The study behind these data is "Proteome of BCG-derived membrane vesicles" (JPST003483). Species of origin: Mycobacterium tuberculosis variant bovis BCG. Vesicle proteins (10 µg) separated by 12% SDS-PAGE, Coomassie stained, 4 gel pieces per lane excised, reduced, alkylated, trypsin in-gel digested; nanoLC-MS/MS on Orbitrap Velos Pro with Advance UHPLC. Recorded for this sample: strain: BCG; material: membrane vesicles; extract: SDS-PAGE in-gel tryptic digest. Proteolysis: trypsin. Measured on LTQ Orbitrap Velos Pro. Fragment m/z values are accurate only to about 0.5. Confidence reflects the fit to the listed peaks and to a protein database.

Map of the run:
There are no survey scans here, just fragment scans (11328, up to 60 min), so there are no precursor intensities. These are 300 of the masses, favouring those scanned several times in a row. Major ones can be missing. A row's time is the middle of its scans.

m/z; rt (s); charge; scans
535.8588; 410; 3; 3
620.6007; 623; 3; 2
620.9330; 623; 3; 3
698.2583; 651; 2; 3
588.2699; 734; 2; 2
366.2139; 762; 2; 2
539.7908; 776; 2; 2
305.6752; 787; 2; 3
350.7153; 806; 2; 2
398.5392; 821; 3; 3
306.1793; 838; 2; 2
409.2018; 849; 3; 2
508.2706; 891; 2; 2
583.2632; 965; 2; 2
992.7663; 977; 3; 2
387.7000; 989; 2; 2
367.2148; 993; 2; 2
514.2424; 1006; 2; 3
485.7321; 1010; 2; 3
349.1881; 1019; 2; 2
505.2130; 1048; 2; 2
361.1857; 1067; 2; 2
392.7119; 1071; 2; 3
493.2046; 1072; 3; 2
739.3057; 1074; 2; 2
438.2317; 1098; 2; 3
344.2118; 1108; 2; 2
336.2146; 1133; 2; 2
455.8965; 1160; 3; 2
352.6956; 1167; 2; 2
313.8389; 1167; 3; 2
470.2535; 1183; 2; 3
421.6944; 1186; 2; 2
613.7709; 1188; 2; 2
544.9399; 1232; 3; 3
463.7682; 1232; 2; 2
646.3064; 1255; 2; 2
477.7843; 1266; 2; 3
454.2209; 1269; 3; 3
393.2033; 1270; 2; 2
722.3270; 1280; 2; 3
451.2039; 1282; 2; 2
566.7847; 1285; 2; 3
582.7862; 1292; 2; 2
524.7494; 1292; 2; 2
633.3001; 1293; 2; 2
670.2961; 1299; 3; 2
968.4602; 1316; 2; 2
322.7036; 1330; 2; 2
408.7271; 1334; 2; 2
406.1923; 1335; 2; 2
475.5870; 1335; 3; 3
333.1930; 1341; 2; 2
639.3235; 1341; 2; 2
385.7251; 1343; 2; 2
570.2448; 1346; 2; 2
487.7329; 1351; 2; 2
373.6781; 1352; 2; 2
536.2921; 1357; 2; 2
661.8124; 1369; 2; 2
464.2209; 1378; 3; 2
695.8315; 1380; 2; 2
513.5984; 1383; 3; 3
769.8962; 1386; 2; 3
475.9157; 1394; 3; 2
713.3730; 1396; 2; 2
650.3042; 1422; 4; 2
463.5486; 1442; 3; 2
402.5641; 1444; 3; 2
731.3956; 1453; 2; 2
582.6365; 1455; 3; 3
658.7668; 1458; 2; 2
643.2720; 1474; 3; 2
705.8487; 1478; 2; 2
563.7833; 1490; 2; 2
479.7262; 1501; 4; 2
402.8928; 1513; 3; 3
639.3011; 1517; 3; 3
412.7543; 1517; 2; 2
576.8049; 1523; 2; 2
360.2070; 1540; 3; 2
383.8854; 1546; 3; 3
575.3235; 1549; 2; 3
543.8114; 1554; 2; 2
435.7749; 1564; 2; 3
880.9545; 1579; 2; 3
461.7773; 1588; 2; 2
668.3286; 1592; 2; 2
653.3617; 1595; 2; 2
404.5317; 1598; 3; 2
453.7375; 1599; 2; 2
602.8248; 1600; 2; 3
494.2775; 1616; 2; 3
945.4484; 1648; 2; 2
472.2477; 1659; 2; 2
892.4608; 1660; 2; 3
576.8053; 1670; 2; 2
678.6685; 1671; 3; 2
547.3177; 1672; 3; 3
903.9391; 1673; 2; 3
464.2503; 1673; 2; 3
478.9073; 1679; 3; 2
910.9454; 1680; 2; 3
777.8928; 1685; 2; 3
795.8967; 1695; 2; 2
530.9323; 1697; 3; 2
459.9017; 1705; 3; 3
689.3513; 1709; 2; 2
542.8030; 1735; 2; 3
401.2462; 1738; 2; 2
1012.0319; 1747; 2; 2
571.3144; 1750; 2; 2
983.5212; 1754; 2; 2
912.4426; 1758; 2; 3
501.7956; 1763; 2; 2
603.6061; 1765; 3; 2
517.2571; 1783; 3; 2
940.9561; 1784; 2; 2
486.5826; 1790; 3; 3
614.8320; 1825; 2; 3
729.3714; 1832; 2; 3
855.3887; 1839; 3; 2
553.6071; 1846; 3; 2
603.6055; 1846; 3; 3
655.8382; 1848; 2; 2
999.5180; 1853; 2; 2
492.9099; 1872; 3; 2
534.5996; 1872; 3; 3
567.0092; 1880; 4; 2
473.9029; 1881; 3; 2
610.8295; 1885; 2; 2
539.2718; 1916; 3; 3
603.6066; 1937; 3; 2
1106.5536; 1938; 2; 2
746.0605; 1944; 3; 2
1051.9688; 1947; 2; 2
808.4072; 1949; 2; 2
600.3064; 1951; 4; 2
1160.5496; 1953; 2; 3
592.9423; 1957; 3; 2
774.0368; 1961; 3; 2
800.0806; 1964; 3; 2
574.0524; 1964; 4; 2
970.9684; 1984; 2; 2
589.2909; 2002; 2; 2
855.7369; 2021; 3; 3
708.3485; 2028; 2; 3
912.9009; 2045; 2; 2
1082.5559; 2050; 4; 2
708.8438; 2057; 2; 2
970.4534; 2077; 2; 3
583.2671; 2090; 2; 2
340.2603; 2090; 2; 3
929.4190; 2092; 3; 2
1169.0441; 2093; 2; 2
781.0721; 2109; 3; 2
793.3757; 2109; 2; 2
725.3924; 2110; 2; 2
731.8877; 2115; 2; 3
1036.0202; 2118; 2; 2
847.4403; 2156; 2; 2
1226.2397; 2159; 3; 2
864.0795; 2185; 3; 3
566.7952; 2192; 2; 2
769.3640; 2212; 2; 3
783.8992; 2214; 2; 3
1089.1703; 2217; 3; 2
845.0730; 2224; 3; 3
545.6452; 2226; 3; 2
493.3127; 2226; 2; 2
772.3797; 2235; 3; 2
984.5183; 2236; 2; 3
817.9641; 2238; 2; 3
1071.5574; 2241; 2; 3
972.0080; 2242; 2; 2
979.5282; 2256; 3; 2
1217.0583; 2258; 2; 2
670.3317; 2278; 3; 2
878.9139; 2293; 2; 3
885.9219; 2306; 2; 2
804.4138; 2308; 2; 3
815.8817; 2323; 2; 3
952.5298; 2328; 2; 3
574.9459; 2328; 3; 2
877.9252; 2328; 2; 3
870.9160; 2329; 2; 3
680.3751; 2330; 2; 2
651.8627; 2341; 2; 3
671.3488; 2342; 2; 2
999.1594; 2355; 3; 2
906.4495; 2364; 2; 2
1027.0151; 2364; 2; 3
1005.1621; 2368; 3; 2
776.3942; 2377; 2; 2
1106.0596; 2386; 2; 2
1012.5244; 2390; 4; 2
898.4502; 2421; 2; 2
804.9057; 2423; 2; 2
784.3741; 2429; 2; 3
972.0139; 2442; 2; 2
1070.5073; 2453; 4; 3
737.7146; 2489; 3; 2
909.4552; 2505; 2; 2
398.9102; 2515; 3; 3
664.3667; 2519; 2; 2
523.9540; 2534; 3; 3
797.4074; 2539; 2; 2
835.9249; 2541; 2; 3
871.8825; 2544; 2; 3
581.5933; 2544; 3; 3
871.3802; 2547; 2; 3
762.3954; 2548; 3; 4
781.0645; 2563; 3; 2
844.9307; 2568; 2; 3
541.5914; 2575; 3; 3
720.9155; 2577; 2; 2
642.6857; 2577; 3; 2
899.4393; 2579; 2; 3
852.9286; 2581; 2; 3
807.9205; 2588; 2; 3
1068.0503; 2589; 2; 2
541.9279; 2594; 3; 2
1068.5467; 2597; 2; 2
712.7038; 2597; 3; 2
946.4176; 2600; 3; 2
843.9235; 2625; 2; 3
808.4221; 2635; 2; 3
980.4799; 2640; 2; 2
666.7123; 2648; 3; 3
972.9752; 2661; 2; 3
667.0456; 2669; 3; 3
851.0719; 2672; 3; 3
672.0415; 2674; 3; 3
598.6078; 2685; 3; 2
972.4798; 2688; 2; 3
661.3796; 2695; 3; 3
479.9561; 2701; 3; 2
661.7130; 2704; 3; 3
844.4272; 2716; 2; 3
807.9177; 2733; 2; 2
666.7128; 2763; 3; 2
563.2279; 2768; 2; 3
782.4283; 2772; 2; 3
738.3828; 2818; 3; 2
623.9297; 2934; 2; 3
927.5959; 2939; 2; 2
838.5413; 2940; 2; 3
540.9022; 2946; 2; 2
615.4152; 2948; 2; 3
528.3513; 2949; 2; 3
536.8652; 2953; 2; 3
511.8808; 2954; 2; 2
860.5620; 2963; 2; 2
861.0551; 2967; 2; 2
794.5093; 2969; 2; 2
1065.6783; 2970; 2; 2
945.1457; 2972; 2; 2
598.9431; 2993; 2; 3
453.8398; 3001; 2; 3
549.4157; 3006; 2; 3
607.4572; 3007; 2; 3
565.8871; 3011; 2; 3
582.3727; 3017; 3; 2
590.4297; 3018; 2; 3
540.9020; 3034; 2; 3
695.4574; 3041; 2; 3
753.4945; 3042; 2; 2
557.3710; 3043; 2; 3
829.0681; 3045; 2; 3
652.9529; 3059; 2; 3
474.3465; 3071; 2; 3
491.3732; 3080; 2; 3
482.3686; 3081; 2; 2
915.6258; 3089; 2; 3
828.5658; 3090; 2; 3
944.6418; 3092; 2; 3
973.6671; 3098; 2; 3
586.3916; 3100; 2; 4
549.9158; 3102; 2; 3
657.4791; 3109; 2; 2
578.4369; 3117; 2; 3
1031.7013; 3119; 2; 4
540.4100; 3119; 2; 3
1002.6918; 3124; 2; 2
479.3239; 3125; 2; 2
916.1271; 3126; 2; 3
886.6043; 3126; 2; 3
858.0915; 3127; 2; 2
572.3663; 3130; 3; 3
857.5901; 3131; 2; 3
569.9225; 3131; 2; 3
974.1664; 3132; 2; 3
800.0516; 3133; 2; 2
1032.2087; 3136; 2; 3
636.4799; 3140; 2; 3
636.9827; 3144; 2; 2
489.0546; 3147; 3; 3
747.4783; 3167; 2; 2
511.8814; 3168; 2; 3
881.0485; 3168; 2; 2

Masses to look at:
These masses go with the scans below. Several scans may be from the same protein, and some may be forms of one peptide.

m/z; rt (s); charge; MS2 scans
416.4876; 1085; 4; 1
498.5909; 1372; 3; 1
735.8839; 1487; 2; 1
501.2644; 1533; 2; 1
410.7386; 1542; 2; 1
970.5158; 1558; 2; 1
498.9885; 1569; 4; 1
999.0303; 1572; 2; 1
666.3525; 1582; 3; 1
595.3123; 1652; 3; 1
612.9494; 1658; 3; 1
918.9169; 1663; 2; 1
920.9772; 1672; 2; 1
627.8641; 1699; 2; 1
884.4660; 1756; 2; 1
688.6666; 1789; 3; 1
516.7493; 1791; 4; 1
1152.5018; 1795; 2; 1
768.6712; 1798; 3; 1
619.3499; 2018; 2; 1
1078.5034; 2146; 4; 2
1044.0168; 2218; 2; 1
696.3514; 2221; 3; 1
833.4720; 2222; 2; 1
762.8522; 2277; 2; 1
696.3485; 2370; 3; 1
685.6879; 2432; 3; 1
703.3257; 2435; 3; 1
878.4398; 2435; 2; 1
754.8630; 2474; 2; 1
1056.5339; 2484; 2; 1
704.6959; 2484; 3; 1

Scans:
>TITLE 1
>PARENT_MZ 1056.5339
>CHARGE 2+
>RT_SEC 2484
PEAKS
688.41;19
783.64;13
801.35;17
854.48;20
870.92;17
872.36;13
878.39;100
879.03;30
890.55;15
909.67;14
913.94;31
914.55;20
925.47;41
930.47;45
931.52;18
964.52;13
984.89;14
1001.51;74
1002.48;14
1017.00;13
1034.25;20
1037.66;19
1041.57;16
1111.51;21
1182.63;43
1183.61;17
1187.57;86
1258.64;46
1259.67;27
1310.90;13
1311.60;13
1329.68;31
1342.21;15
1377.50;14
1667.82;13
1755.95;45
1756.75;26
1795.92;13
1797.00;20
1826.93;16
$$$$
Peaks accounted for:
* 878.39 = y16++
* 1187.57 = y10
* 1001.51 = y9
* 1258.64 = y11
* 1755.95 = y16
* 930.47 = y8
* 1182.63 = b11
* 925.47 = b9
* 1329.68 = y12
* 913.94 = y17++
* 1259.67 = y11 isotope
* 1111.51 = b10
* 854.48 = b8
* 688.41 = y6
* 931.52 = y8 isotope
* 1183.61 = b11 isotope
* 801.35 = y7
* 1826.93 = y17
* 1002.48 = y9 isotope
* 1795.92 = b16
* 1311.60 = b12
Candidate peptides:
- (+57.02)-DLAPVTEAAWAEIELEAAR (prob. 70%)
- anything else (prob. 30%)

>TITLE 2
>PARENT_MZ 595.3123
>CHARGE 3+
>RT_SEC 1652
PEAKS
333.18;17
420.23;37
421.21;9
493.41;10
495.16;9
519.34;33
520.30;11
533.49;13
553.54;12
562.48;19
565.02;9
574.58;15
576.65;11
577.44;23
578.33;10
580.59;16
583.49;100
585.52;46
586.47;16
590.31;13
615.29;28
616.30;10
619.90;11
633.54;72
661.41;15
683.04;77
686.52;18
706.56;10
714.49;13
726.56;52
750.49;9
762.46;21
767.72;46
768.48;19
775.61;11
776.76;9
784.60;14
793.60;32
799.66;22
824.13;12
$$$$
Peaks accounted for:
* 683.04 = b15++
* 633.54 = b14++
* 726.56 = b16++
* 585.52 = y13++
* 420.23 = y4
* 519.34 = y5
* 793.60 = y17++
* 615.29 = b6
* 762.46 = y8
* 562.48 = b12++
* 686.52 = y15++
* 333.18 = y3
* 661.41 = y7
* 590.31 = y6
* 520.30 = y5 isotope
* 616.30 = b6 isotope
* 421.21 = y4 isotope
Candidate peptides:
- VVDVSDPGGPVTAAVSTGR (prob. 99%)

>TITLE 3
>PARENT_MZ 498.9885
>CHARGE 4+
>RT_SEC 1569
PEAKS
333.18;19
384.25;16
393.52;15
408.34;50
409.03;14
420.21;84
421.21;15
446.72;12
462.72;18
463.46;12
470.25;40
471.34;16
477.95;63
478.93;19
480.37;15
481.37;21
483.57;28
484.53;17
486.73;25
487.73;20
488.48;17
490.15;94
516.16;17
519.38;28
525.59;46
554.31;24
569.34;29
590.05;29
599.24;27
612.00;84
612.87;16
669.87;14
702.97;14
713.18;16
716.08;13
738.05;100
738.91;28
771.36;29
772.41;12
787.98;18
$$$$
Peaks accounted for: none
Candidate peptides: no reliable match

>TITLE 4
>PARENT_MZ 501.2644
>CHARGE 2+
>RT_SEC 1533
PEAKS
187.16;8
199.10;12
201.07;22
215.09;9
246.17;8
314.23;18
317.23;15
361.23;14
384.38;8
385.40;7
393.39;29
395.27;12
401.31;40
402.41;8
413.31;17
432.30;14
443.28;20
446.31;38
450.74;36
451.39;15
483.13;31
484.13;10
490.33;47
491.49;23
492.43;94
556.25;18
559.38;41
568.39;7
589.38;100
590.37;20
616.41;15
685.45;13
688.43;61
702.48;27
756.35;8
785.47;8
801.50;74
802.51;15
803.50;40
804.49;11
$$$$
Peaks accounted for:
* 492.43 = p-H2O++
* 801.50 = y7
* 688.43 = y6
* 559.38 = y5
* 401.31 = y7++
* 446.31 = y4
* 201.07 = b2
* 443.28 = b4
* 556.25 = b5
* 314.23 = b3
* 802.51 = y7 isotope
* 317.23 = y3
* 685.45 = b6
* 756.35 = b7
* 246.17 = y2
Candidate peptides:
- AEIELEAAR (prob. 99%)

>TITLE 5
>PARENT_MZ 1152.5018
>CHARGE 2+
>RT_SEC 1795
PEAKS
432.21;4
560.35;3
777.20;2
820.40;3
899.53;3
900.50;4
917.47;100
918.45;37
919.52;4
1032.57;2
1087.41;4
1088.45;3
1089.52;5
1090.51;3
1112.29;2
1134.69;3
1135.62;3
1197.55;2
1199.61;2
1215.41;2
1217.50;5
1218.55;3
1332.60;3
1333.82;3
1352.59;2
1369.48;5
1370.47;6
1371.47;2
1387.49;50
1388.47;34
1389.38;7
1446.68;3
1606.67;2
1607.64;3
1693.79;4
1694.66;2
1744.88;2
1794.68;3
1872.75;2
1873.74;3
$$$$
Peaks accounted for:
* 917.47 = y8
* 1387.49 = b13
* 918.45 = y8 isotope
* 1388.47 = b13 isotope
* 1370.47 = b13-NH3
* 1369.48 = b13-H2O
* 1089.52 = y10
* 1217.50 = y11
* 1087.41 = b10
* 900.50 = y8-NH3
* 1693.79 = y15
* 432.21 = y4
* 1446.68 = y13
* 1332.60 = y12
* 1218.55 = y11 isotope
* 820.40 = y7
* 1090.51 = y10 isotope
* 1794.68 = y16
* 899.53 = y8-H2O
* 560.35 = y5
* 1873.74 = b17 isotope
* 1607.64 = y14 isotope
* 1872.75 = b17
* 1215.41 = b11
* 1371.47 = b13-NH3 isotope
* 1694.66 = y15 isotope
* 1606.67 = y14
* 1197.55 = b11-H2O
* 1199.61 = y11-H2O
* 1032.57 = y9
Candidate peptides:
- AGFSFTSC(+57.02)NDQGDPPYQGTVR (prob. 99%)

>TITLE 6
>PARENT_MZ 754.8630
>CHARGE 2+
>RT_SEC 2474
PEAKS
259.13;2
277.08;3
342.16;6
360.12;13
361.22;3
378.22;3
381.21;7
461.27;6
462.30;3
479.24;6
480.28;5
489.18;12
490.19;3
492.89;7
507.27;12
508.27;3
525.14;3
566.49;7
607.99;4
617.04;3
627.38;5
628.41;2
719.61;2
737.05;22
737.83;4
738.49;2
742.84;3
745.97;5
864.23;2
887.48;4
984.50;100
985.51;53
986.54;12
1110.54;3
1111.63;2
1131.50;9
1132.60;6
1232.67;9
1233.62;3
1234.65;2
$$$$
Peaks accounted for:
* 984.50 = y8
* 985.51 = y8 isotope
* 360.12 = b3-H2O
* 507.27 = b4-H2O
* 1131.50 = y9
* 1232.67 = y10
* 381.21 = y3
* 492.89 = y8++
* 566.49 = y9++
* 1132.60 = y9 isotope
* 745.97 = p-H2O++
* 480.28 = y4
* 627.38 = y5
* 887.48 = y7
* 378.22 = b3
* 525.14 = b4
* 1233.62 = y10 isotope
* 361.22 = b3-H2O isotope
* 508.27 = b4-H2O isotope
* 617.04 = y10++
* 1110.54 = b9-H2O
* 738.49 = y6-H2O
* 259.13 = b2-H2O
* 628.41 = y5 isotope
* 1111.63 = b9-H2O isotope
Candidate peptides:
- EFTFPMEFVSFK (prob. 99%)

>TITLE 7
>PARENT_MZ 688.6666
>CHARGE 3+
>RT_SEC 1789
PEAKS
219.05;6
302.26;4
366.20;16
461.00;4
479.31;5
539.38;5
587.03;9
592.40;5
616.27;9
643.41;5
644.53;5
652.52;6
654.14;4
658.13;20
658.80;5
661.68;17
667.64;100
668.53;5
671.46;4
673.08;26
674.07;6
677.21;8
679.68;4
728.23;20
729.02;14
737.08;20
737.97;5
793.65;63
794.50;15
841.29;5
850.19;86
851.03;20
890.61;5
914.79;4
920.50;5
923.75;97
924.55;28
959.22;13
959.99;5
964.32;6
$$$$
Peaks accounted for:
* 923.75 = y15++
* 850.19 = y14++
* 793.65 = y13++
* 673.08 = y11++
* 737.08 = y12++
* 728.23 = y12-H2O++ or y12-NH3++
* 366.20 = b3
* 959.22 = y16++
* 616.27 = y15+++
* 587.03 = y9++
* 219.05 = b2
* 479.31 = b4
* 644.53 = y10++
* 920.50 = y7
* 592.40 = b5
* 539.38 = y4
Candidate peptides:
- M(+15.99)AFLLQGDHDAYFQHVR (prob. 99%)

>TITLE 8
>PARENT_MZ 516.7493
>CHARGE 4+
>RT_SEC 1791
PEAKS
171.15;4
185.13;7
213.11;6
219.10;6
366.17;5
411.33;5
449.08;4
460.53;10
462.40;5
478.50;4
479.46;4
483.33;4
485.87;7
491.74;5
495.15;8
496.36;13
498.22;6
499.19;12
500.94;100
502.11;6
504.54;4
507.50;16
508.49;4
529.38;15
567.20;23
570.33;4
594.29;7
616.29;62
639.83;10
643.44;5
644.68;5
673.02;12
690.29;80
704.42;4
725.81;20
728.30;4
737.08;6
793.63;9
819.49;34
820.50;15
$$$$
Same neutral mass as scan 7, in a different charge state and at about the same time. Shared peaks include scan 7's b2, b3, y11++, y12++, y13++ and y15+++.
Peaks accounted for:
* 690.29 = b12++
* 616.29 = y15+++
* 567.20 = y14+++
* 529.38 = y13+++
* 673.02 = y11++
* 639.83 = y16+++
* 793.63 = y13++
* 737.08 = y12++
* 219.10 = b2
* 411.33 = y3
* 366.17 = b3
Candidate peptides:
- M(+15.99)AFLLQGDHDAYFQHVR (prob. 99%)

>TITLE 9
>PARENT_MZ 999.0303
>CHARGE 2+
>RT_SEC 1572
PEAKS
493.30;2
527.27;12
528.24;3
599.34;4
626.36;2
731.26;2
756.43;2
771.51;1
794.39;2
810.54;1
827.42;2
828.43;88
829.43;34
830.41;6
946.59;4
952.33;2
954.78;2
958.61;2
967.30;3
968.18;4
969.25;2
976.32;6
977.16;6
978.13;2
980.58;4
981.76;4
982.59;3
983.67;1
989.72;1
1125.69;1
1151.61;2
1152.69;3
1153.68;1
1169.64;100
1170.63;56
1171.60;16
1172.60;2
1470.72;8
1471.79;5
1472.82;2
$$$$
Peaks accounted for:
* 1169.64 = y13
* 828.43 = b7
* 1170.63 = y13 isotope
* 829.43 = b7 isotope
* 527.27 = b4
* 1470.72 = y16
* 1471.79 = y16 isotope
* 1152.69 = y13-NH3
* 528.24 = b4 isotope
* 1151.61 = y13-H2O
* 958.61 = y10
* 626.36 = b5
* 1153.68 = y13-NH3 isotope
Candidate peptides:
- (+57.02)-RVVDVSDPGGPVTAAVSTGR (prob. 30%)
- anything else (prob. 70%)

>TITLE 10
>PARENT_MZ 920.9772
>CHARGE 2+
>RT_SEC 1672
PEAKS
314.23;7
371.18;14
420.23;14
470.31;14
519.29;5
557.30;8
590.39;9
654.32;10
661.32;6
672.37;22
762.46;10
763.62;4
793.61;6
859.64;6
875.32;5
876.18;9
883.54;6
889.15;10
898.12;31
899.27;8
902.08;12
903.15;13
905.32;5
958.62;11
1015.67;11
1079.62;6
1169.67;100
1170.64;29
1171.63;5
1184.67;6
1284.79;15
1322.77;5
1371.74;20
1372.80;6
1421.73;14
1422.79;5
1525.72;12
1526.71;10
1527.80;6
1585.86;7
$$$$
Relative to scan 2, this peptide measures about 57.02 Da heavier. Shared peaks include that scan's y4, y5, y6, y7, y8 and y17++. Moved by the same mass: scan 2's b6 to 672.37.
Peaks accounted for:
* 1169.67 = y13
* 1170.64 = y13 isotope
* 672.37 = b6
* 1371.74 = y15
* 1284.79 = y14
* 470.31 = b4
* 371.18 = b3
* 420.23 = y4
* 1421.73 = b15
* 958.62 = y10
* 1015.67 = y11
* 762.46 = y8
* 654.32 = b6-H2O
* 590.39 = y6
* 557.30 = b5
* 1585.86 = y17
* 793.61 = y17++
* 1372.80 = y15 isotope
* 883.54 = b9
* 1079.62 = b11
* 661.32 = y7
* 1422.79 = b15 isotope
* 519.29 = y5
* 1322.77 = b14
* 763.62 = y8 isotope
Candidate peptides:
- (+57.02)-VVDVSDPGGPVTAAVSTGR (prob. 70%)
- anything else (prob. 30%)

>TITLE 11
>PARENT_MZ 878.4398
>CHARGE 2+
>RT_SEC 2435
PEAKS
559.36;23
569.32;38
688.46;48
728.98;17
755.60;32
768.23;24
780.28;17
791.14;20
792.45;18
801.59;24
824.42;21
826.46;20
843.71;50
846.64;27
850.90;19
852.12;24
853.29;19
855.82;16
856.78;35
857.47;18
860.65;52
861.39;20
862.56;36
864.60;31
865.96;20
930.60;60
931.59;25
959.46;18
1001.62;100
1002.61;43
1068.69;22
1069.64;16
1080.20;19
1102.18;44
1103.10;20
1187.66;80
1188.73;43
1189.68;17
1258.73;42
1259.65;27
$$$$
Compared with scan 4, the neutral mass is about 754.35 Da heavier. The peaks in common include scan 4's y5, y6 and y7. Moved by the same mass: scan 4's b3 to 1068.69 (b10 here).
Peaks accounted for:
* 1001.62 = y9
* 1187.66 = y10
* 930.60 = y8
* 688.46 = y6
* 1002.61 = y9 isotope
* 1188.73 = y10 isotope
* 1258.73 = y11
* 569.32 = b6
* 755.60 = b7
* 1259.65 = y11 isotope
* 931.59 = y8 isotope
* 801.59 = y7
* 559.36 = y5
* 1068.69 = b10
* 826.46 = b8
* 1069.64 = b10 isotope
Candidate peptides:
- PVTEAAWAEIELEAAR (prob. 90%)

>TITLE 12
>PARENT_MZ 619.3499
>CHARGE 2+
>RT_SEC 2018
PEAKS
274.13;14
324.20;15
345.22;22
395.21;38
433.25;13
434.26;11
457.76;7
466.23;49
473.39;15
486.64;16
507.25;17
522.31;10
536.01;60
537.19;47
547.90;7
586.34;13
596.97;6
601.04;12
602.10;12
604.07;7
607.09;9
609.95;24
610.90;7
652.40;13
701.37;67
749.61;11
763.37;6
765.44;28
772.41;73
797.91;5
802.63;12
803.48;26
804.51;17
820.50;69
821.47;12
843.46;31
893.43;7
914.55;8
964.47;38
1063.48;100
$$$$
Peaks accounted for:
* 1063.48 = b11
* 772.41 = y7
* 701.37 = y6
* 466.23 = b5
* 964.47 = b10
* 395.21 = b4
* 843.46 = y8
* 765.44 = b8
* 345.22 = y3
* 507.25 = y10++
* 473.39 = y4
* 324.20 = b3
* 274.13 = y2
* 652.40 = b7
* 586.34 = y5
* 914.55 = y9
* 457.76 = y9++
* 893.43 = b9
Candidate peptides:
- (-17.03)-QIVAAADLQAVR (prob. 99%)

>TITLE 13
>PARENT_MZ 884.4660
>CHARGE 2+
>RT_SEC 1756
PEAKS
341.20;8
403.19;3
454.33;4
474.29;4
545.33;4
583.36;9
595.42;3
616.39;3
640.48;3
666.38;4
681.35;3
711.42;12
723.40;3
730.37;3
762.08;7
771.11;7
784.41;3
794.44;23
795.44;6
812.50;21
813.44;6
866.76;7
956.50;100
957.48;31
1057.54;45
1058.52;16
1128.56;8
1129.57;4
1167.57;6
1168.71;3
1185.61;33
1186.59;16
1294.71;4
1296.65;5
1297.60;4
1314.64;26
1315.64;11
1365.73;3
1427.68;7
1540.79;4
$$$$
Peaks accounted for:
* 956.50 = y9
* 1057.54 = y10
* 1185.61 = y12
* 957.48 = y9 isotope
* 1314.64 = y13
* 794.44 = b8-H2O
* 812.50 = b8
* 1058.52 = y10 isotope
* 1186.59 = y12 isotope
* 711.42 = b7
* 1315.64 = y13 isotope
* 583.36 = b5
* 1128.56 = y11
* 341.20 = b3
* 771.11 = y15++
* 762.08 = y15-H2O++
* 1427.68 = y14
* 1167.57 = y12-H2O
* 813.44 = b8 isotope
* 1296.65 = y13-H2O
* 454.33 = b4
* 1129.57 = y11 isotope
* 474.29 = y4
* 1540.79 = y15
* 545.33 = y5
* 1294.71 = b13
* 730.37 = y7
* 616.39 = y6
* 403.19 = y3
* 640.48 = b6
* 1365.73 = b14
* 1168.71 = y12-H2O isotope
* 784.41 = a8
Candidate peptides:
- VQLIEGATPENAAALDR (prob. 99%)

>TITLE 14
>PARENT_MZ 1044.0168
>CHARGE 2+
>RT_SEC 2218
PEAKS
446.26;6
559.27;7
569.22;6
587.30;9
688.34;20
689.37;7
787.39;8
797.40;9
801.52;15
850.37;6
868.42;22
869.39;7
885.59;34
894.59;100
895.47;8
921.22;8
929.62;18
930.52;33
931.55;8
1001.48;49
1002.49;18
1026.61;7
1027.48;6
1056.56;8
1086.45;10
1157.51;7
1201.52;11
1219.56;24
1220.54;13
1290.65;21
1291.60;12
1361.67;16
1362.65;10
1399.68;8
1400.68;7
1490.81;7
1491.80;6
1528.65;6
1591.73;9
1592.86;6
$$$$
Compared with scan 11, this peptide measures about 331.15 Da heavier. Recurring here: that scan's y5, y6, y7, y8 and y9. Moved by the same mass: that scan's b7 to 1086.45 (b10 here), b8 to 1157.51 (b11 here), b10 to 1399.68 (b13 here).
Peaks accounted for:
* 894.59 = y16++
* 1001.48 = y9
* 885.59 = y16-H2O++
* 930.52 = y8
* 1219.56 = y10
* 868.42 = b9
* 1290.65 = y11
* 688.34 = y6
* 1002.49 = y9 isotope
* 1361.67 = y12
* 801.52 = y7
* 1220.54 = y10 isotope
* 1291.60 = y11 isotope
* 1201.52 = y10-H2O
* 1362.65 = y12 isotope
* 1086.45 = b10
* 797.40 = b8
* 1591.73 = y14
* 1399.68 = b13
* 931.55 = y8 isotope
* 787.39 = y14-H2O++
* 559.27 = y5
* 689.37 = y6 isotope
* 1490.81 = y13
* 1157.51 = b11
* 1400.68 = b13 isotope
* 869.39 = b9 isotope
* 446.26 = y4
* 569.22 = a6
* 1592.86 = y14 isotope
* 1528.65 = b14
* 1491.80 = y13 isotope
* 850.37 = b9-H2O
Candidate peptides:
- DLAPVTEAAW(+31.99)AEIELEAAR (prob. 90%)

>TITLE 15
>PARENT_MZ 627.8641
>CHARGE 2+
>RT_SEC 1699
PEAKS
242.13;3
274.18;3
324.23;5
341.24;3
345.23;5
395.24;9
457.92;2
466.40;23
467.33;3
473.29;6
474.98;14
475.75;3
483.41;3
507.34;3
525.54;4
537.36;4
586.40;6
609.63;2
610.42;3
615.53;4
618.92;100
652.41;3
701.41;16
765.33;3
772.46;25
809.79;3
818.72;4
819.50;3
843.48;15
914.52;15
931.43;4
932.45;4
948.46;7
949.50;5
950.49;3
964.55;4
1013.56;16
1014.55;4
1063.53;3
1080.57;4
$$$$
Compared with scan 12, the neutral mass is about 17.03 Da heavier. The peaks in common include scan 12's y4, y5, y6, y7, y8, y9, y9++ and y10++. Moved by the same mass: that scan's b3 to 341.24, b5 to 483.41, b11 to 1080.57.
Peaks accounted for:
* 618.92 = p-H2O++
* 772.46 = y7
* 466.40 = b5-NH3
* 701.41 = y6
* 1013.56 = y10
* 914.52 = y9
* 843.48 = y8
* 395.24 = b4-NH3
* 473.29 = y4
* 586.40 = y5
* 345.23 = y3
* 324.23 = b3-NH3
* 537.36 = b6-NH3
* 964.55 = b10-NH3
* 1014.55 = y10 isotope
* 1080.57 = b11
* 467.33 = b5-NH3 isotope
* 652.41 = b7-NH3
* 507.34 = y10++
* 242.13 = b2
* 1063.53 = b11-NH3
* 341.24 = b3
* 483.41 = b5
* 274.18 = y2
* 457.92 = y9++
Candidate peptides:
- QIVAAADLQAVR (prob. 99%)

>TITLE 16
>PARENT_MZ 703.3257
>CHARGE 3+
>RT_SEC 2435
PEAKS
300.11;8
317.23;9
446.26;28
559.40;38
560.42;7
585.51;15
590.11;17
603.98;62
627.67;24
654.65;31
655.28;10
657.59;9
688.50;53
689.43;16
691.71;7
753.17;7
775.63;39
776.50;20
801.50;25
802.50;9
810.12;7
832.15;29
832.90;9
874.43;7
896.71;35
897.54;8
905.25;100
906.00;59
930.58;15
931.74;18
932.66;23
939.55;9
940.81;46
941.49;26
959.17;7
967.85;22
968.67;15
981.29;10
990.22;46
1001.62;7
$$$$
Compared with scan 14, the neutral mass is about 20.94 Da heavier. Recurring here: that scan's y4, y5, y6, y7, y8 and y9. Moved by the same mass, divided by the ion's charge: scan 14's y16++ to 905.25.
Peaks accounted for:
* 905.25 = y16++
* 688.50 = y6
* 940.81 = y17++
* 775.63 = b14++
* 559.40 = y5
* 896.71 = b16++
* 654.65 = b12++
* 832.15 = b15++
* 446.26 = y4
* 801.50 = y7
* 967.85 = b18++
* 590.11 = b11++
* 689.43 = y6 isotope
* 585.51 = y10-H2O++
* 930.58 = y8
* 802.50 = y7 isotope
* 317.23 = y3
* 1001.62 = y9
* 560.42 = y5 isotope
Candidate peptides:
- DLAPVTEAAWAEIELEAAR and an iron(III) ion in place of three protons (+52.911 Da), position not fixed by the fragments (prob. 90%)

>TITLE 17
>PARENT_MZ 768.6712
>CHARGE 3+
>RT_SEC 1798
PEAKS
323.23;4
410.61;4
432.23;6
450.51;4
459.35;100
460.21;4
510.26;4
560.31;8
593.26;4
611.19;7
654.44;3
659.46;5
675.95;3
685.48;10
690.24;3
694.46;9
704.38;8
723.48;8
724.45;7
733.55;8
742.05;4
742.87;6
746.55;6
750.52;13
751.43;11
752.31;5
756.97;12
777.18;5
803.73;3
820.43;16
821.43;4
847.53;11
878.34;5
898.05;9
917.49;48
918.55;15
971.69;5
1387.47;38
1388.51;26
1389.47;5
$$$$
Same neutral mass as scan 5, at another charge and at about the same time. Recurring here: scan 5's b13, y4, y5, y7 and y8.
Peaks accounted for:
* 459.35 = y8++
* 917.49 = y8
* 1387.47 = b13
* 1388.51 = b13 isotope
* 820.43 = y7
* 918.55 = y8 isotope
* 847.53 = y15++
* 685.48 = b13-H2O++
* 898.05 = y16++
* 694.46 = b13++
* 723.48 = y6
* 560.31 = y5
* 611.19 = b6
* 742.87 = b14++
* 432.23 = y4
* 971.69 = y17++
* 510.26 = b5
* 821.43 = y7 isotope
* 593.26 = b6-H2O
* 803.73 = y14++
Candidate peptides:
- AGFSFTSC(+57.02)NDQGDPPYQGTVR (prob. 90%)

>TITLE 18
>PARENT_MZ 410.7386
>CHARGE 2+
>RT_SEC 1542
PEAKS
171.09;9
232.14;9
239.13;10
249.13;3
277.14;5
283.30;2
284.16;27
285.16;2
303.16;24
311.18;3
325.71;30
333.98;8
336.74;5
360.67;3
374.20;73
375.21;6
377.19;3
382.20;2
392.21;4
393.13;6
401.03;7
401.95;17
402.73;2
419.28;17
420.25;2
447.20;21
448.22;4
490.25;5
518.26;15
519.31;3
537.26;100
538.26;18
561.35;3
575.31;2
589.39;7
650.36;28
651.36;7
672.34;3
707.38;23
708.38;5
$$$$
Peaks accounted for:
* 537.26 = y5
* 374.20 = y4
* 325.71 = y6++
* 650.36 = y6
* 284.16 = b3
* 303.16 = y3
* 707.38 = y7
* 447.20 = b4
* 538.26 = y5 isotope
* 401.95 = p-H2O++
* 419.28 = a4
* 518.26 = b5
* 171.09 = b2
* 232.14 = y2
* 589.39 = b6
* 651.36 = y6 isotope
* 375.21 = y4 isotope
* 708.38 = y7 isotope
* 490.25 = a5
* 448.22 = b4 isotope
* 561.35 = a6
* 519.31 = b5 isotope
Candidate peptides:
- LGLYAAGR (prob. 99%)

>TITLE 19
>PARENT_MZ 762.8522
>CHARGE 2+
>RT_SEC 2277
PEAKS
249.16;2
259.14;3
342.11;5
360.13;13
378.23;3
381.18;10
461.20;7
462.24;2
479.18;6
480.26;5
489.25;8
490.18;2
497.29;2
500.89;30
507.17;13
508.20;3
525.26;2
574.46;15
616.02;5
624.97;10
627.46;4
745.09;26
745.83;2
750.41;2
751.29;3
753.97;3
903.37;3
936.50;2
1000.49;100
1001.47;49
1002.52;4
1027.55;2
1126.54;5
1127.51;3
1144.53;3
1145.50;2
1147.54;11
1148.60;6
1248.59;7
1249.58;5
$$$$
Against scan 6, this peptide measures about 15.98 Da heavier. The peaks in common include scan 6's b3, b4, y3, y4 and y5. Shifted by that mass, divided by the ion's charge: scan 6's y7 to 903.37, y8 to 1000.49, y8++ to 500.89, y9 to 1147.54, y9++ to 574.46.
Peaks accounted for:
* 1000.49 = y8
* 1001.47 = y8 isotope
* 500.89 = y8++
* 574.46 = y9++
* 360.13 = b3-H2O
* 507.17 = b4-H2O
* 1147.54 = y9
* 381.18 = y3
* 624.97 = y10++
* 1248.59 = y10
* 1148.60 = y9 isotope
* 1126.54 = b9-H2O
* 480.26 = y4
* 1249.58 = y10 isotope
* 627.46 = y5
* 378.23 = b3
* 753.97 = p-H2O++
* 1144.53 = b9
* 751.29 = b6-H2O
* 903.37 = y7
* 259.14 = b2-H2O
* 249.16 = a2
* 1027.55 = b8-H2O
* 525.26 = b4
* 1145.50 = b9 isotope
* 497.29 = a4
Candidate peptides:
- EFTFPM(+15.99)EFVSFK (prob. 90%)

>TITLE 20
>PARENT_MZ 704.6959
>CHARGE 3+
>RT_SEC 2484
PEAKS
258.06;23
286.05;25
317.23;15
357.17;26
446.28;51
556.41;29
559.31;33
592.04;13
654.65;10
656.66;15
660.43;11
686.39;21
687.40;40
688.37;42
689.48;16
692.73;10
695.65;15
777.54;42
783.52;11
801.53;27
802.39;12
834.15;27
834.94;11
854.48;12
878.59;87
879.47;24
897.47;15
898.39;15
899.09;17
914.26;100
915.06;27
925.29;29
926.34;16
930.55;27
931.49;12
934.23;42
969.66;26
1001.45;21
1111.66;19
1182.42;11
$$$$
Against scan 16, the neutral mass is about 4.11 Da heavier. Recurring here: scan 16's y3, y4, y5, y6, y7, y8 and y9. Shifted by that mass, divided by the ion's charge: scan 16's b11++ to 592.04, b14++ to 777.54, b15++ to 834.15, b16++ to 898.39, b18++ to 969.66.
Peaks accounted for:
* 914.26 = y17++
* 878.59 = y16++
* 446.28 = y4
* 688.37 = y6
* 934.23 = b17++
* 777.54 = b14++
* 559.31 = y5
* 556.41 = b10++
* 925.29 = b9 or b17-H2O++
* 801.53 = y7
* 930.55 = y8
* 834.15 = b15++
* 969.66 = b18++
* 357.17 = b3
* 286.05 = b2
* 258.06 = a2
* 1001.45 = y9
* 1111.66 = b10
* 689.48 = y6 isotope
* 898.39 = b16++
* 656.66 = b12++ or y12-H2O++
* 317.23 = y3
* 592.04 = b11++
* 854.48 = b8
* 802.39 = y7 isotope
* 931.49 = y8 isotope
* 783.52 = b7 or y7-H2O
* 1182.42 = b11
Candidate peptides:
- (+57.02)-DLAPVTEAAWAEIELEAAR (prob. 55%)
- D(+57.02)LAPVTEAAWAEIELEAAR (prob. 15%)
- anything else (prob. 30%)
The doubt is over which residue is modified.

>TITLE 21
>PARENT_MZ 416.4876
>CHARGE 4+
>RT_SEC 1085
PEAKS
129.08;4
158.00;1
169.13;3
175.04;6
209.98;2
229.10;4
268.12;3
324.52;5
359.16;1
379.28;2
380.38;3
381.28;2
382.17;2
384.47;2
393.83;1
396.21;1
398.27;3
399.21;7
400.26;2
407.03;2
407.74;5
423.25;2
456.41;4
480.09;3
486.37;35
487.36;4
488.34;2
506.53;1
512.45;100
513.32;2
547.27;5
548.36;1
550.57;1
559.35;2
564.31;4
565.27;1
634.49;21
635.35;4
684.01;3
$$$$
Peaks accounted for:
* 512.45 = y14+++
* 486.37 = y8++
* 634.49 = y11++
* 175.04 = y1
* 547.27 = b6-NH3
* 564.31 = b6
* 684.01 = y12++
* 548.36 = b6-NH3 isotope
* 565.27 = b6 isotope
Candidate peptides:
- KPAVPAKPDRDEALR (prob. 99%)

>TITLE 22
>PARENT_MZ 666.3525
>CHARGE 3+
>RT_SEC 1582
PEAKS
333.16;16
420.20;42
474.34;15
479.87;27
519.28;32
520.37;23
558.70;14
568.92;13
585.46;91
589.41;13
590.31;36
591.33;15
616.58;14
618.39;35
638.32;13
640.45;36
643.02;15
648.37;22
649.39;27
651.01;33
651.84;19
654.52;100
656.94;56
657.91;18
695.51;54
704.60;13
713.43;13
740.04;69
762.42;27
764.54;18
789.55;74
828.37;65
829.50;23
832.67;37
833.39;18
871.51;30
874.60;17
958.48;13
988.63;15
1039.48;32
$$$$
Relative to scan 2, the neutral mass is about 213.12 Da heavier. Recurring here: that scan's y3, y4, y5, y6, y8 and y13++. Shifted by that mass, divided by the ion's charge: scan 2's b6 to 828.37 (b7 here), b14++ to 740.04 (b15++ here), b15++ to 789.55 (b16++ here), b16++ to 833.39 (b17++ here).
Peaks accounted for:
* 585.46 = y13++
* 789.55 = b16++
* 740.04 = b15++
* 828.37 = b7
* 420.20 = y4
* 590.31 = y6
* 618.39 = b12++
* 1039.48 = b10
* 519.28 = y5
* 479.87 = y10++
* 762.42 = y8
* 829.50 = b7 isotope
* 833.39 = b17++
* 874.60 = b18-H2O++
* 333.16 = y3
* 643.02 = y14++
* 591.33 = y6 isotope
* 958.48 = y10
* 704.60 = b14++
* 713.43 = b6
* 568.92 = b11++
Candidate peptides:
- (+57.02)-RVVDVSDPGGPVTAAVSTGR (prob. 65%)
- RVVD(+57.02)VSDPGGPVTAAVSTGR (prob. 10%)
- anything else (prob. 25%)
The doubt is over which residue is modified.

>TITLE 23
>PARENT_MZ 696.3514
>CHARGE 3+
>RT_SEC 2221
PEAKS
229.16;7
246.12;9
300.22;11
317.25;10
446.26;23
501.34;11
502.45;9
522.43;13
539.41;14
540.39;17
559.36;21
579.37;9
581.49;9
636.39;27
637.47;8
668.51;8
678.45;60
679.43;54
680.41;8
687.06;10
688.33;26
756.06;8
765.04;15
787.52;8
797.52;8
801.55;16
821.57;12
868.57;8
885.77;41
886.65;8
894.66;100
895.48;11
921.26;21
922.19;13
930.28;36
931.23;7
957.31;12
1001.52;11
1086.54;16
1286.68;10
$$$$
The same neutral mass as scan 14, at another charge and at about the same time. The peaks in common include that scan's b9, b10, y4, y5, y6, y7, y9 and y16++.
Peaks accounted for:
* 894.66 = y16++
* 885.77 = b16++ or y16-H2O++
* 930.28 = y17++
* 688.33 = y6
* 446.26 = y4
* 559.36 = y5
* 1086.54 = b10
* 801.55 = y7
* 765.04 = b14++
* 821.57 = b15++
* 957.31 = b18++
* 300.22 = b3
* 1001.52 = y9
* 501.34 = y9++
* 317.25 = y3
* 1286.68 = b12
* 579.37 = b6-H2O or b11++
* 246.12 = y2
* 756.06 = b14-H2O++
* 797.52 = b8
* 868.57 = b9
* 787.52 = y14-H2O++
* 229.16 = b2
Candidate peptides:
- DLAPVTEAAW(+31.99)AEIELEAAR (prob. 90%)

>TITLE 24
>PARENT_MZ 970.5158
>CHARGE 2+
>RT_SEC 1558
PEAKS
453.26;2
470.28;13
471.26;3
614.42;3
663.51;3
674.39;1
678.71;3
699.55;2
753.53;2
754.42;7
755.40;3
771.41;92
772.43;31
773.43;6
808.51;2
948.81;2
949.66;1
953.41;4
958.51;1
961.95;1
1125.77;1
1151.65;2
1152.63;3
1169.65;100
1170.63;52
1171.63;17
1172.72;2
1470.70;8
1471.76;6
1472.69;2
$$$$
Peaks accounted for:
* 1169.65 = y13
* 771.41 = b7
* 1170.63 = y13 isotope
* 772.43 = b7 isotope
* 470.28 = b4
* 1470.70 = y16
* 754.42 = b7-NH3
* 1471.76 = y16 isotope
* 1152.63 = y13-NH3
* 471.26 = b4 isotope
* 755.40 = b7-NH3 isotope
* 753.53 = b7-H2O
* 1151.65 = y13-H2O
* 453.26 = b4-NH3
Candidate peptides:
- RVVDVSDPGGPVTAAVSTGR (prob. 60%)
- anything else (prob. 40%)

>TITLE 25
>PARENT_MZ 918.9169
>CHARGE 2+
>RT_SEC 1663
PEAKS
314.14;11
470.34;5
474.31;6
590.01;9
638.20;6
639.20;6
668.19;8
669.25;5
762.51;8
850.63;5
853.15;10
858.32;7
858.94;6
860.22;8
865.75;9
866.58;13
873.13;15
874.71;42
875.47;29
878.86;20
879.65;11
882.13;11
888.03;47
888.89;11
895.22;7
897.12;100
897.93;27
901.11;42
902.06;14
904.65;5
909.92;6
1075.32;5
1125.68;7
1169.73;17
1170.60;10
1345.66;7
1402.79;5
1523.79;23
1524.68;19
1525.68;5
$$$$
Peaks accounted for:
* 1523.79 = y16
* 1524.68 = y16 isotope
* 1169.73 = y13
* 314.14 = b3
* 1170.60 = y13 isotope
* 668.19 = b6
* 762.51 = y8
* 909.92 = p-H2O++
* 1075.32 = b11
Candidate peptides:
- VVDVSDPGGPVTAAVSTGR + an iron(III) ion in place of three protons (+52.911 Da) (site open) (prob. 40%)
- anything else (prob. 60%)

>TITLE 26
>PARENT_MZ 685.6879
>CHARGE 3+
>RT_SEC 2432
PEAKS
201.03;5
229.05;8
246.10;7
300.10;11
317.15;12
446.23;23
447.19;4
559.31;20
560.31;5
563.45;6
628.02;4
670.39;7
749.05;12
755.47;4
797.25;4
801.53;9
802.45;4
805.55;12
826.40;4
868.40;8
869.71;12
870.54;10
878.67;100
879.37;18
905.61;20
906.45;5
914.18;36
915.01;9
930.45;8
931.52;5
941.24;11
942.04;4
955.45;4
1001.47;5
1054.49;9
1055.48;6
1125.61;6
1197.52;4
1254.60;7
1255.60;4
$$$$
Compared with scan 14, this peptide measures about 31.98 Da lighter. Recurring here: scan 14's b8, b9, y4, y5, y7, y8 and y9. Shifted by that mass, divided by the ion's charge: that scan's b10 to 1054.49, b11 to 1125.61, y16++ to 878.67.
Peaks accounted for:
* 878.67 = y16++
* 914.18 = y17++
* 446.23 = y4
* 905.61 = b17++
* 559.31 = y5
* 805.55 = b15++
* 869.71 = b16++ or y16-H2O++
* 317.15 = y3
* 749.05 = b14++
* 300.10 = b3
* 941.24 = b18++
* 801.53 = y7
* 1054.49 = b10
* 229.05 = b2
* 868.40 = b9
* 930.45 = y8
* 670.39 = y6-H2O
* 246.10 = y2
* 1254.60 = b12
* 1125.61 = b11
* 1055.48 = b10 isotope
* 563.45 = b11++
* 1001.47 = y9
* 201.03 = a2
* 560.31 = y5 isotope
* 931.52 = y8 isotope
* 628.02 = b12++
* 1255.60 = b12 isotope
* 447.19 = y4 isotope
* 802.45 = y7 isotope
* 797.25 = b8
Candidate peptides:
- DLAPVTEAAWAEIELEAAR (prob. 99%)

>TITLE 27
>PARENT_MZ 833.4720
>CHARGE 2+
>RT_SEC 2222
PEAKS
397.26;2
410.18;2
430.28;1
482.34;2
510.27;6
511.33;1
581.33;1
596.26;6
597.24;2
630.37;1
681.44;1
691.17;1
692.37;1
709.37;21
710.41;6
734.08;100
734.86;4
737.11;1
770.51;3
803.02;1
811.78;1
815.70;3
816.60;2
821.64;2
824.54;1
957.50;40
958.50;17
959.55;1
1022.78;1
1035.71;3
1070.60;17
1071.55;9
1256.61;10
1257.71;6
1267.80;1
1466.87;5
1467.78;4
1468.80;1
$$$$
Peaks accounted for:
* 734.08 = y13++
* 957.50 = y9
* 709.37 = b6
* 958.50 = y9 isotope
* 1070.60 = y10
* 1256.61 = y11
* 1071.55 = y10 isotope
* 1257.71 = y11 isotope
* 596.26 = b5
* 710.41 = b6 isotope
* 1466.87 = y13
* 1467.78 = y13 isotope
* 410.18 = b4
* 597.24 = b5 isotope
* 630.37 = y6
* 692.37 = b6-NH3
* 430.28 = y4
Candidate peptides:
- AQPIWIPTESIAAIR (prob. 90%)

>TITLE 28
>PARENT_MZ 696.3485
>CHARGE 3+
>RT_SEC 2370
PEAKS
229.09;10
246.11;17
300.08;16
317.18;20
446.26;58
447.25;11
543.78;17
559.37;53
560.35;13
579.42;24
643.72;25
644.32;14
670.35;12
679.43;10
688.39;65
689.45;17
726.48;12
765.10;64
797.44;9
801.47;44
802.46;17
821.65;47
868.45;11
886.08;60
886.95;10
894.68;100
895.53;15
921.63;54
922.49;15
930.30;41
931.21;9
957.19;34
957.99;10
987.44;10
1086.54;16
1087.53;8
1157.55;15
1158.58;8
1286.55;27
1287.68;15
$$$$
Same neutral mass as scan 14, in a different charge state, but 3 min later. The peaks in common include that scan's b9, b10, b11, y4, y5, y6, y7 and y16++.
Peaks accounted for:
* 894.68 = y16++
* 688.39 = y6
* 765.10 = b14++
* 886.08 = b16++
* 446.26 = y4
* 921.63 = b17++
* 559.37 = y5
* 821.65 = b15++
* 801.47 = y7
* 930.30 = y17++ or y8
* 957.19 = b18++
* 1286.55 = b12
* 643.72 = b12++
* 579.42 = b11++
* 317.18 = y3
* 543.78 = b10++
* 802.46 = y7 isotope
* 246.11 = y2
* 689.45 = y6 isotope
* 300.08 = b3
* 1086.54 = b10
* 1157.55 = b11
* 1287.68 = b12 isotope
* 560.35 = y5 isotope
* 670.35 = y6-H2O
* 726.48 = b7
* 868.45 = b9
* 447.25 = y4 isotope
* 229.09 = b2
* 797.44 = b8
* 1087.53 = b10 isotope
* 1158.58 = b11 isotope
Candidate peptides:
- DLAPVTEAAW(+31.99)AEIELEAAR (prob. 90%)

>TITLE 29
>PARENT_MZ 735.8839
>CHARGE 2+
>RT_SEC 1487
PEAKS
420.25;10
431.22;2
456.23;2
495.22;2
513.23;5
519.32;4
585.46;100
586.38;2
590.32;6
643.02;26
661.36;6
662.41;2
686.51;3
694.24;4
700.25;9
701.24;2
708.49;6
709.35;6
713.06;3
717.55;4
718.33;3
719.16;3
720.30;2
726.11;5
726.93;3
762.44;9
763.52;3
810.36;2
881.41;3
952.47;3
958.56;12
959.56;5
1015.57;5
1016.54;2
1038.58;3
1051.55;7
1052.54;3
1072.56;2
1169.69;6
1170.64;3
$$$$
Against scan 2, this peptide measures about 313.16 Da lighter. Recurring here: scan 2's y4, y5, y6, y7, y8, y13++ and y15++.
Peaks accounted for:
* 585.46 = y13++
* 643.02 = y14++
* 958.56 = y10
* 420.25 = y4
* 762.44 = y8
* 1051.55 = b12
* 590.32 = y6
* 661.36 = y7
* 1169.69 = y13
* 709.35 = b8
* 513.23 = b6
* 959.56 = y10 isotope
* 1015.57 = y11
* 519.32 = y5
* 881.41 = b10
* 686.51 = y15++
* 1052.54 = b12 isotope
* 1170.64 = y13 isotope
* 952.47 = b11
* 763.52 = y8 isotope
* 1016.54 = y11 isotope
* 1072.56 = y12
* 810.36 = b9
* 495.22 = b6-H2O
* 431.22 = y9++
* 456.23 = b5
* 662.41 = y7 isotope
Candidate peptides:
- VSDPGGPVTAAVSTGR (prob. 99%)

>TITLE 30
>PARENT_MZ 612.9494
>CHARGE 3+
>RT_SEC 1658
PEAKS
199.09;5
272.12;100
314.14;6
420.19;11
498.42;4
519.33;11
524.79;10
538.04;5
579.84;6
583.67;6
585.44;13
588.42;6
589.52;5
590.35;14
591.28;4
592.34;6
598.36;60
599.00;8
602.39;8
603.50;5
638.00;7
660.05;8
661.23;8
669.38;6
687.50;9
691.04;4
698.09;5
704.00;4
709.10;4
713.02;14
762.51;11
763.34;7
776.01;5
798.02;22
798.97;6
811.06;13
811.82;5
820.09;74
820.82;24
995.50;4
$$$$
Against scan 2, the neutral mass is about 52.91 Da heavier. Shared peaks include that scan's y4, y5, y6 and y13++. Shifted by that mass, divided by the ion's charge: that scan's b14++ to 660.05, y15++ to 713.02, y17++ to 820.09.
Peaks accounted for:
* 820.09 = y17++
* 590.35 = y6
* 713.02 = y15++
* 811.06 = y17-H2O++
* 585.44 = y13++
* 519.33 = y5
* 420.19 = y4
* 762.51 = y8 or y16++
* 660.05 = b14++
* 314.14 = b3
* 669.38 = y14++
* 579.84 = b12-H2O++
* 199.09 = b2
* 591.28 = y6 isotope
Candidate peptides:
- VVDVSDPGGPVTAAVSTGR with an iron(III) ion in place of three protons (+52.911 Da); the site is not settled (prob. 90%)

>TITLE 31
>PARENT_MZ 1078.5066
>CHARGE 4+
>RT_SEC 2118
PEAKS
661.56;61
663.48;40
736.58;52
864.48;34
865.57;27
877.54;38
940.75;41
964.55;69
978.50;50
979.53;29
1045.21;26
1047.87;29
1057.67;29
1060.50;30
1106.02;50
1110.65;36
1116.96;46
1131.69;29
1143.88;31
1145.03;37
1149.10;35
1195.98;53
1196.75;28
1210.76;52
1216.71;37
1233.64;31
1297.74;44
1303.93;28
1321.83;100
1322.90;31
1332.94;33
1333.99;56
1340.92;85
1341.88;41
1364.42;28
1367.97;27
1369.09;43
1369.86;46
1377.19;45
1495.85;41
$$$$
Peaks accounted for: none
Candidate peptides: unknown

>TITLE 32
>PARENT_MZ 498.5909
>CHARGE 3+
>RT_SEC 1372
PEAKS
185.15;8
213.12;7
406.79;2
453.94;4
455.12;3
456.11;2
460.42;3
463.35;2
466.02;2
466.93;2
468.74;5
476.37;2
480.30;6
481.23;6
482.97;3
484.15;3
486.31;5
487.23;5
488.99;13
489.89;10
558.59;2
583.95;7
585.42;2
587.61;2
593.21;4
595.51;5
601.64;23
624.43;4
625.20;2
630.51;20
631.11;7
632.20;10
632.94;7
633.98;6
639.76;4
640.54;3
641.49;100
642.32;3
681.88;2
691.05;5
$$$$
Peaks accounted for:
* 641.49 = y11++
* 632.20 = y11-H2O++
* 185.15 = a2
* 583.95 = y10++
* 213.12 = b2
* 691.05 = y12++
Candidate peptides:
- LVDTKFPSNTESR (prob. 85%)
- anything else (prob. 15%)

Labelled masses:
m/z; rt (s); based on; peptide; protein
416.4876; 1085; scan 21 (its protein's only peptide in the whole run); KPAVPAKPDRDEALR; pntAb (rests on one peptide)
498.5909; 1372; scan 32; LVDTKFPSNTESR; Rv2206
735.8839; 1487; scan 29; VSDPGGPVTAAVSTGR; enc
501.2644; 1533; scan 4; AEIELEAAR; enc
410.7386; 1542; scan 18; LGLYAAGR; Rv2206
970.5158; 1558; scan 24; RVVDVSDPGGPVTAAVSTGR (uncertain); enc, if the peptide is right
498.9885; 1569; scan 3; unassigned; -
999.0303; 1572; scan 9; (+57.02)-RVVDVSDPGGPVTAAVSTGR (only a guess); enc, if the peptide is right
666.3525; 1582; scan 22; (+57.02)-RVVDVSDPGGPVTAAVSTGR (uncertain); enc, if the peptide is right
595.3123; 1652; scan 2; VVDVSDPGGPVTAAVSTGR; enc
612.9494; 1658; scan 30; VVDVSDPGGPVTAAVSTGR with an iron(III) ion in place of three protons (+52.911 Da) (unlocalised); enc
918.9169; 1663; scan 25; VVDVSDPGGPVTAAVSTGR with an iron(III) ion in place of three protons (+52.911 Da) (unlocalised) (only a guess); enc, if the peptide is right
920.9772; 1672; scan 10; (+57.02)-VVDVSDPGGPVTAAVSTGR (uncertain); enc, if the peptide is right
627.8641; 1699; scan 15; QIVAAADLQAVR; lppJ
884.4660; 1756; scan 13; VQLIEGATPENAAALDR; lppK
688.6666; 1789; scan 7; M(+15.99)AFLLQGDHDAYFQHVR; lppJ
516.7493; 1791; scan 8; M(+15.99)AFLLQGDHDAYFQHVR; lppJ
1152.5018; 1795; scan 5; AGFSFTSC(+57.02)NDQGDPPYQGTVR; lppJ
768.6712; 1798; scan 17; AGFSFTSC(+57.02)NDQGDPPYQGTVR; lppJ
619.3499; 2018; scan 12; (-17.03)-QIVAAADLQAVR; lppJ
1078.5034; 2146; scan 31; unassigned; -
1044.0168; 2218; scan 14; DLAPVTEAAW(+31.99)AEIELEAAR; enc
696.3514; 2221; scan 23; DLAPVTEAAW(+31.99)AEIELEAAR; enc
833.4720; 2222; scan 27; AQPIWIPTESIAAIR; Export or membrane protein (A0A045J602)
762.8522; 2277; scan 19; EFTFPM(+15.99)EFVSFK; lppK
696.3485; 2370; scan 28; DLAPVTEAAW(+31.99)AEIELEAAR; enc
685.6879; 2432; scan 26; DLAPVTEAAWAEIELEAAR; enc
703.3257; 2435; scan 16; DLAPVTEAAWAEIELEAAR + an iron(III) ion in place of three protons (+52.911 Da) (site open); enc
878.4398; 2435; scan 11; PVTEAAWAEIELEAAR; enc
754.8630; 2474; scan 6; EFTFPMEFVSFK; lppK
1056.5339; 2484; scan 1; (+57.02)-DLAPVTEAAWAEIELEAAR (uncertain); enc, if the peptide is right
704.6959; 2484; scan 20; (+57.02)-DLAPVTEAAWAEIELEAAR (uncertain); enc, if the peptide is right

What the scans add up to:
- Scans 2, 4, 11, 14, 16, 23, 26, 28, 29 and 30: 5 peptides of Type 1 encapsulin shell protein (enc, I6WZG6). These scans cover residues 7-25 and 36-54 of its 265 residues. Scans 1, 9, 10, 20, 22, 24 and 25 may belong here too.
- Scans 5, 7, 8, 12, 15 and 17: 3 peptides of Putative lipoprotein LppJ (lppJ, P9WK77). These scans cover residues 67-116 of its 187 residues.
- Scans 6, 13 and 19: 2 peptides of Putative lipoprotein LppK (lppK, P9WK75). These scans cover residues 78-94 and 139-150 of its 189 residues.
- Scans 18 and 32: 2 peptides of Uncharacterized protein Rv2206 (Rv2206, P9WLI5). These scans cover residues 193-205 and 208-215 of its 236 residues.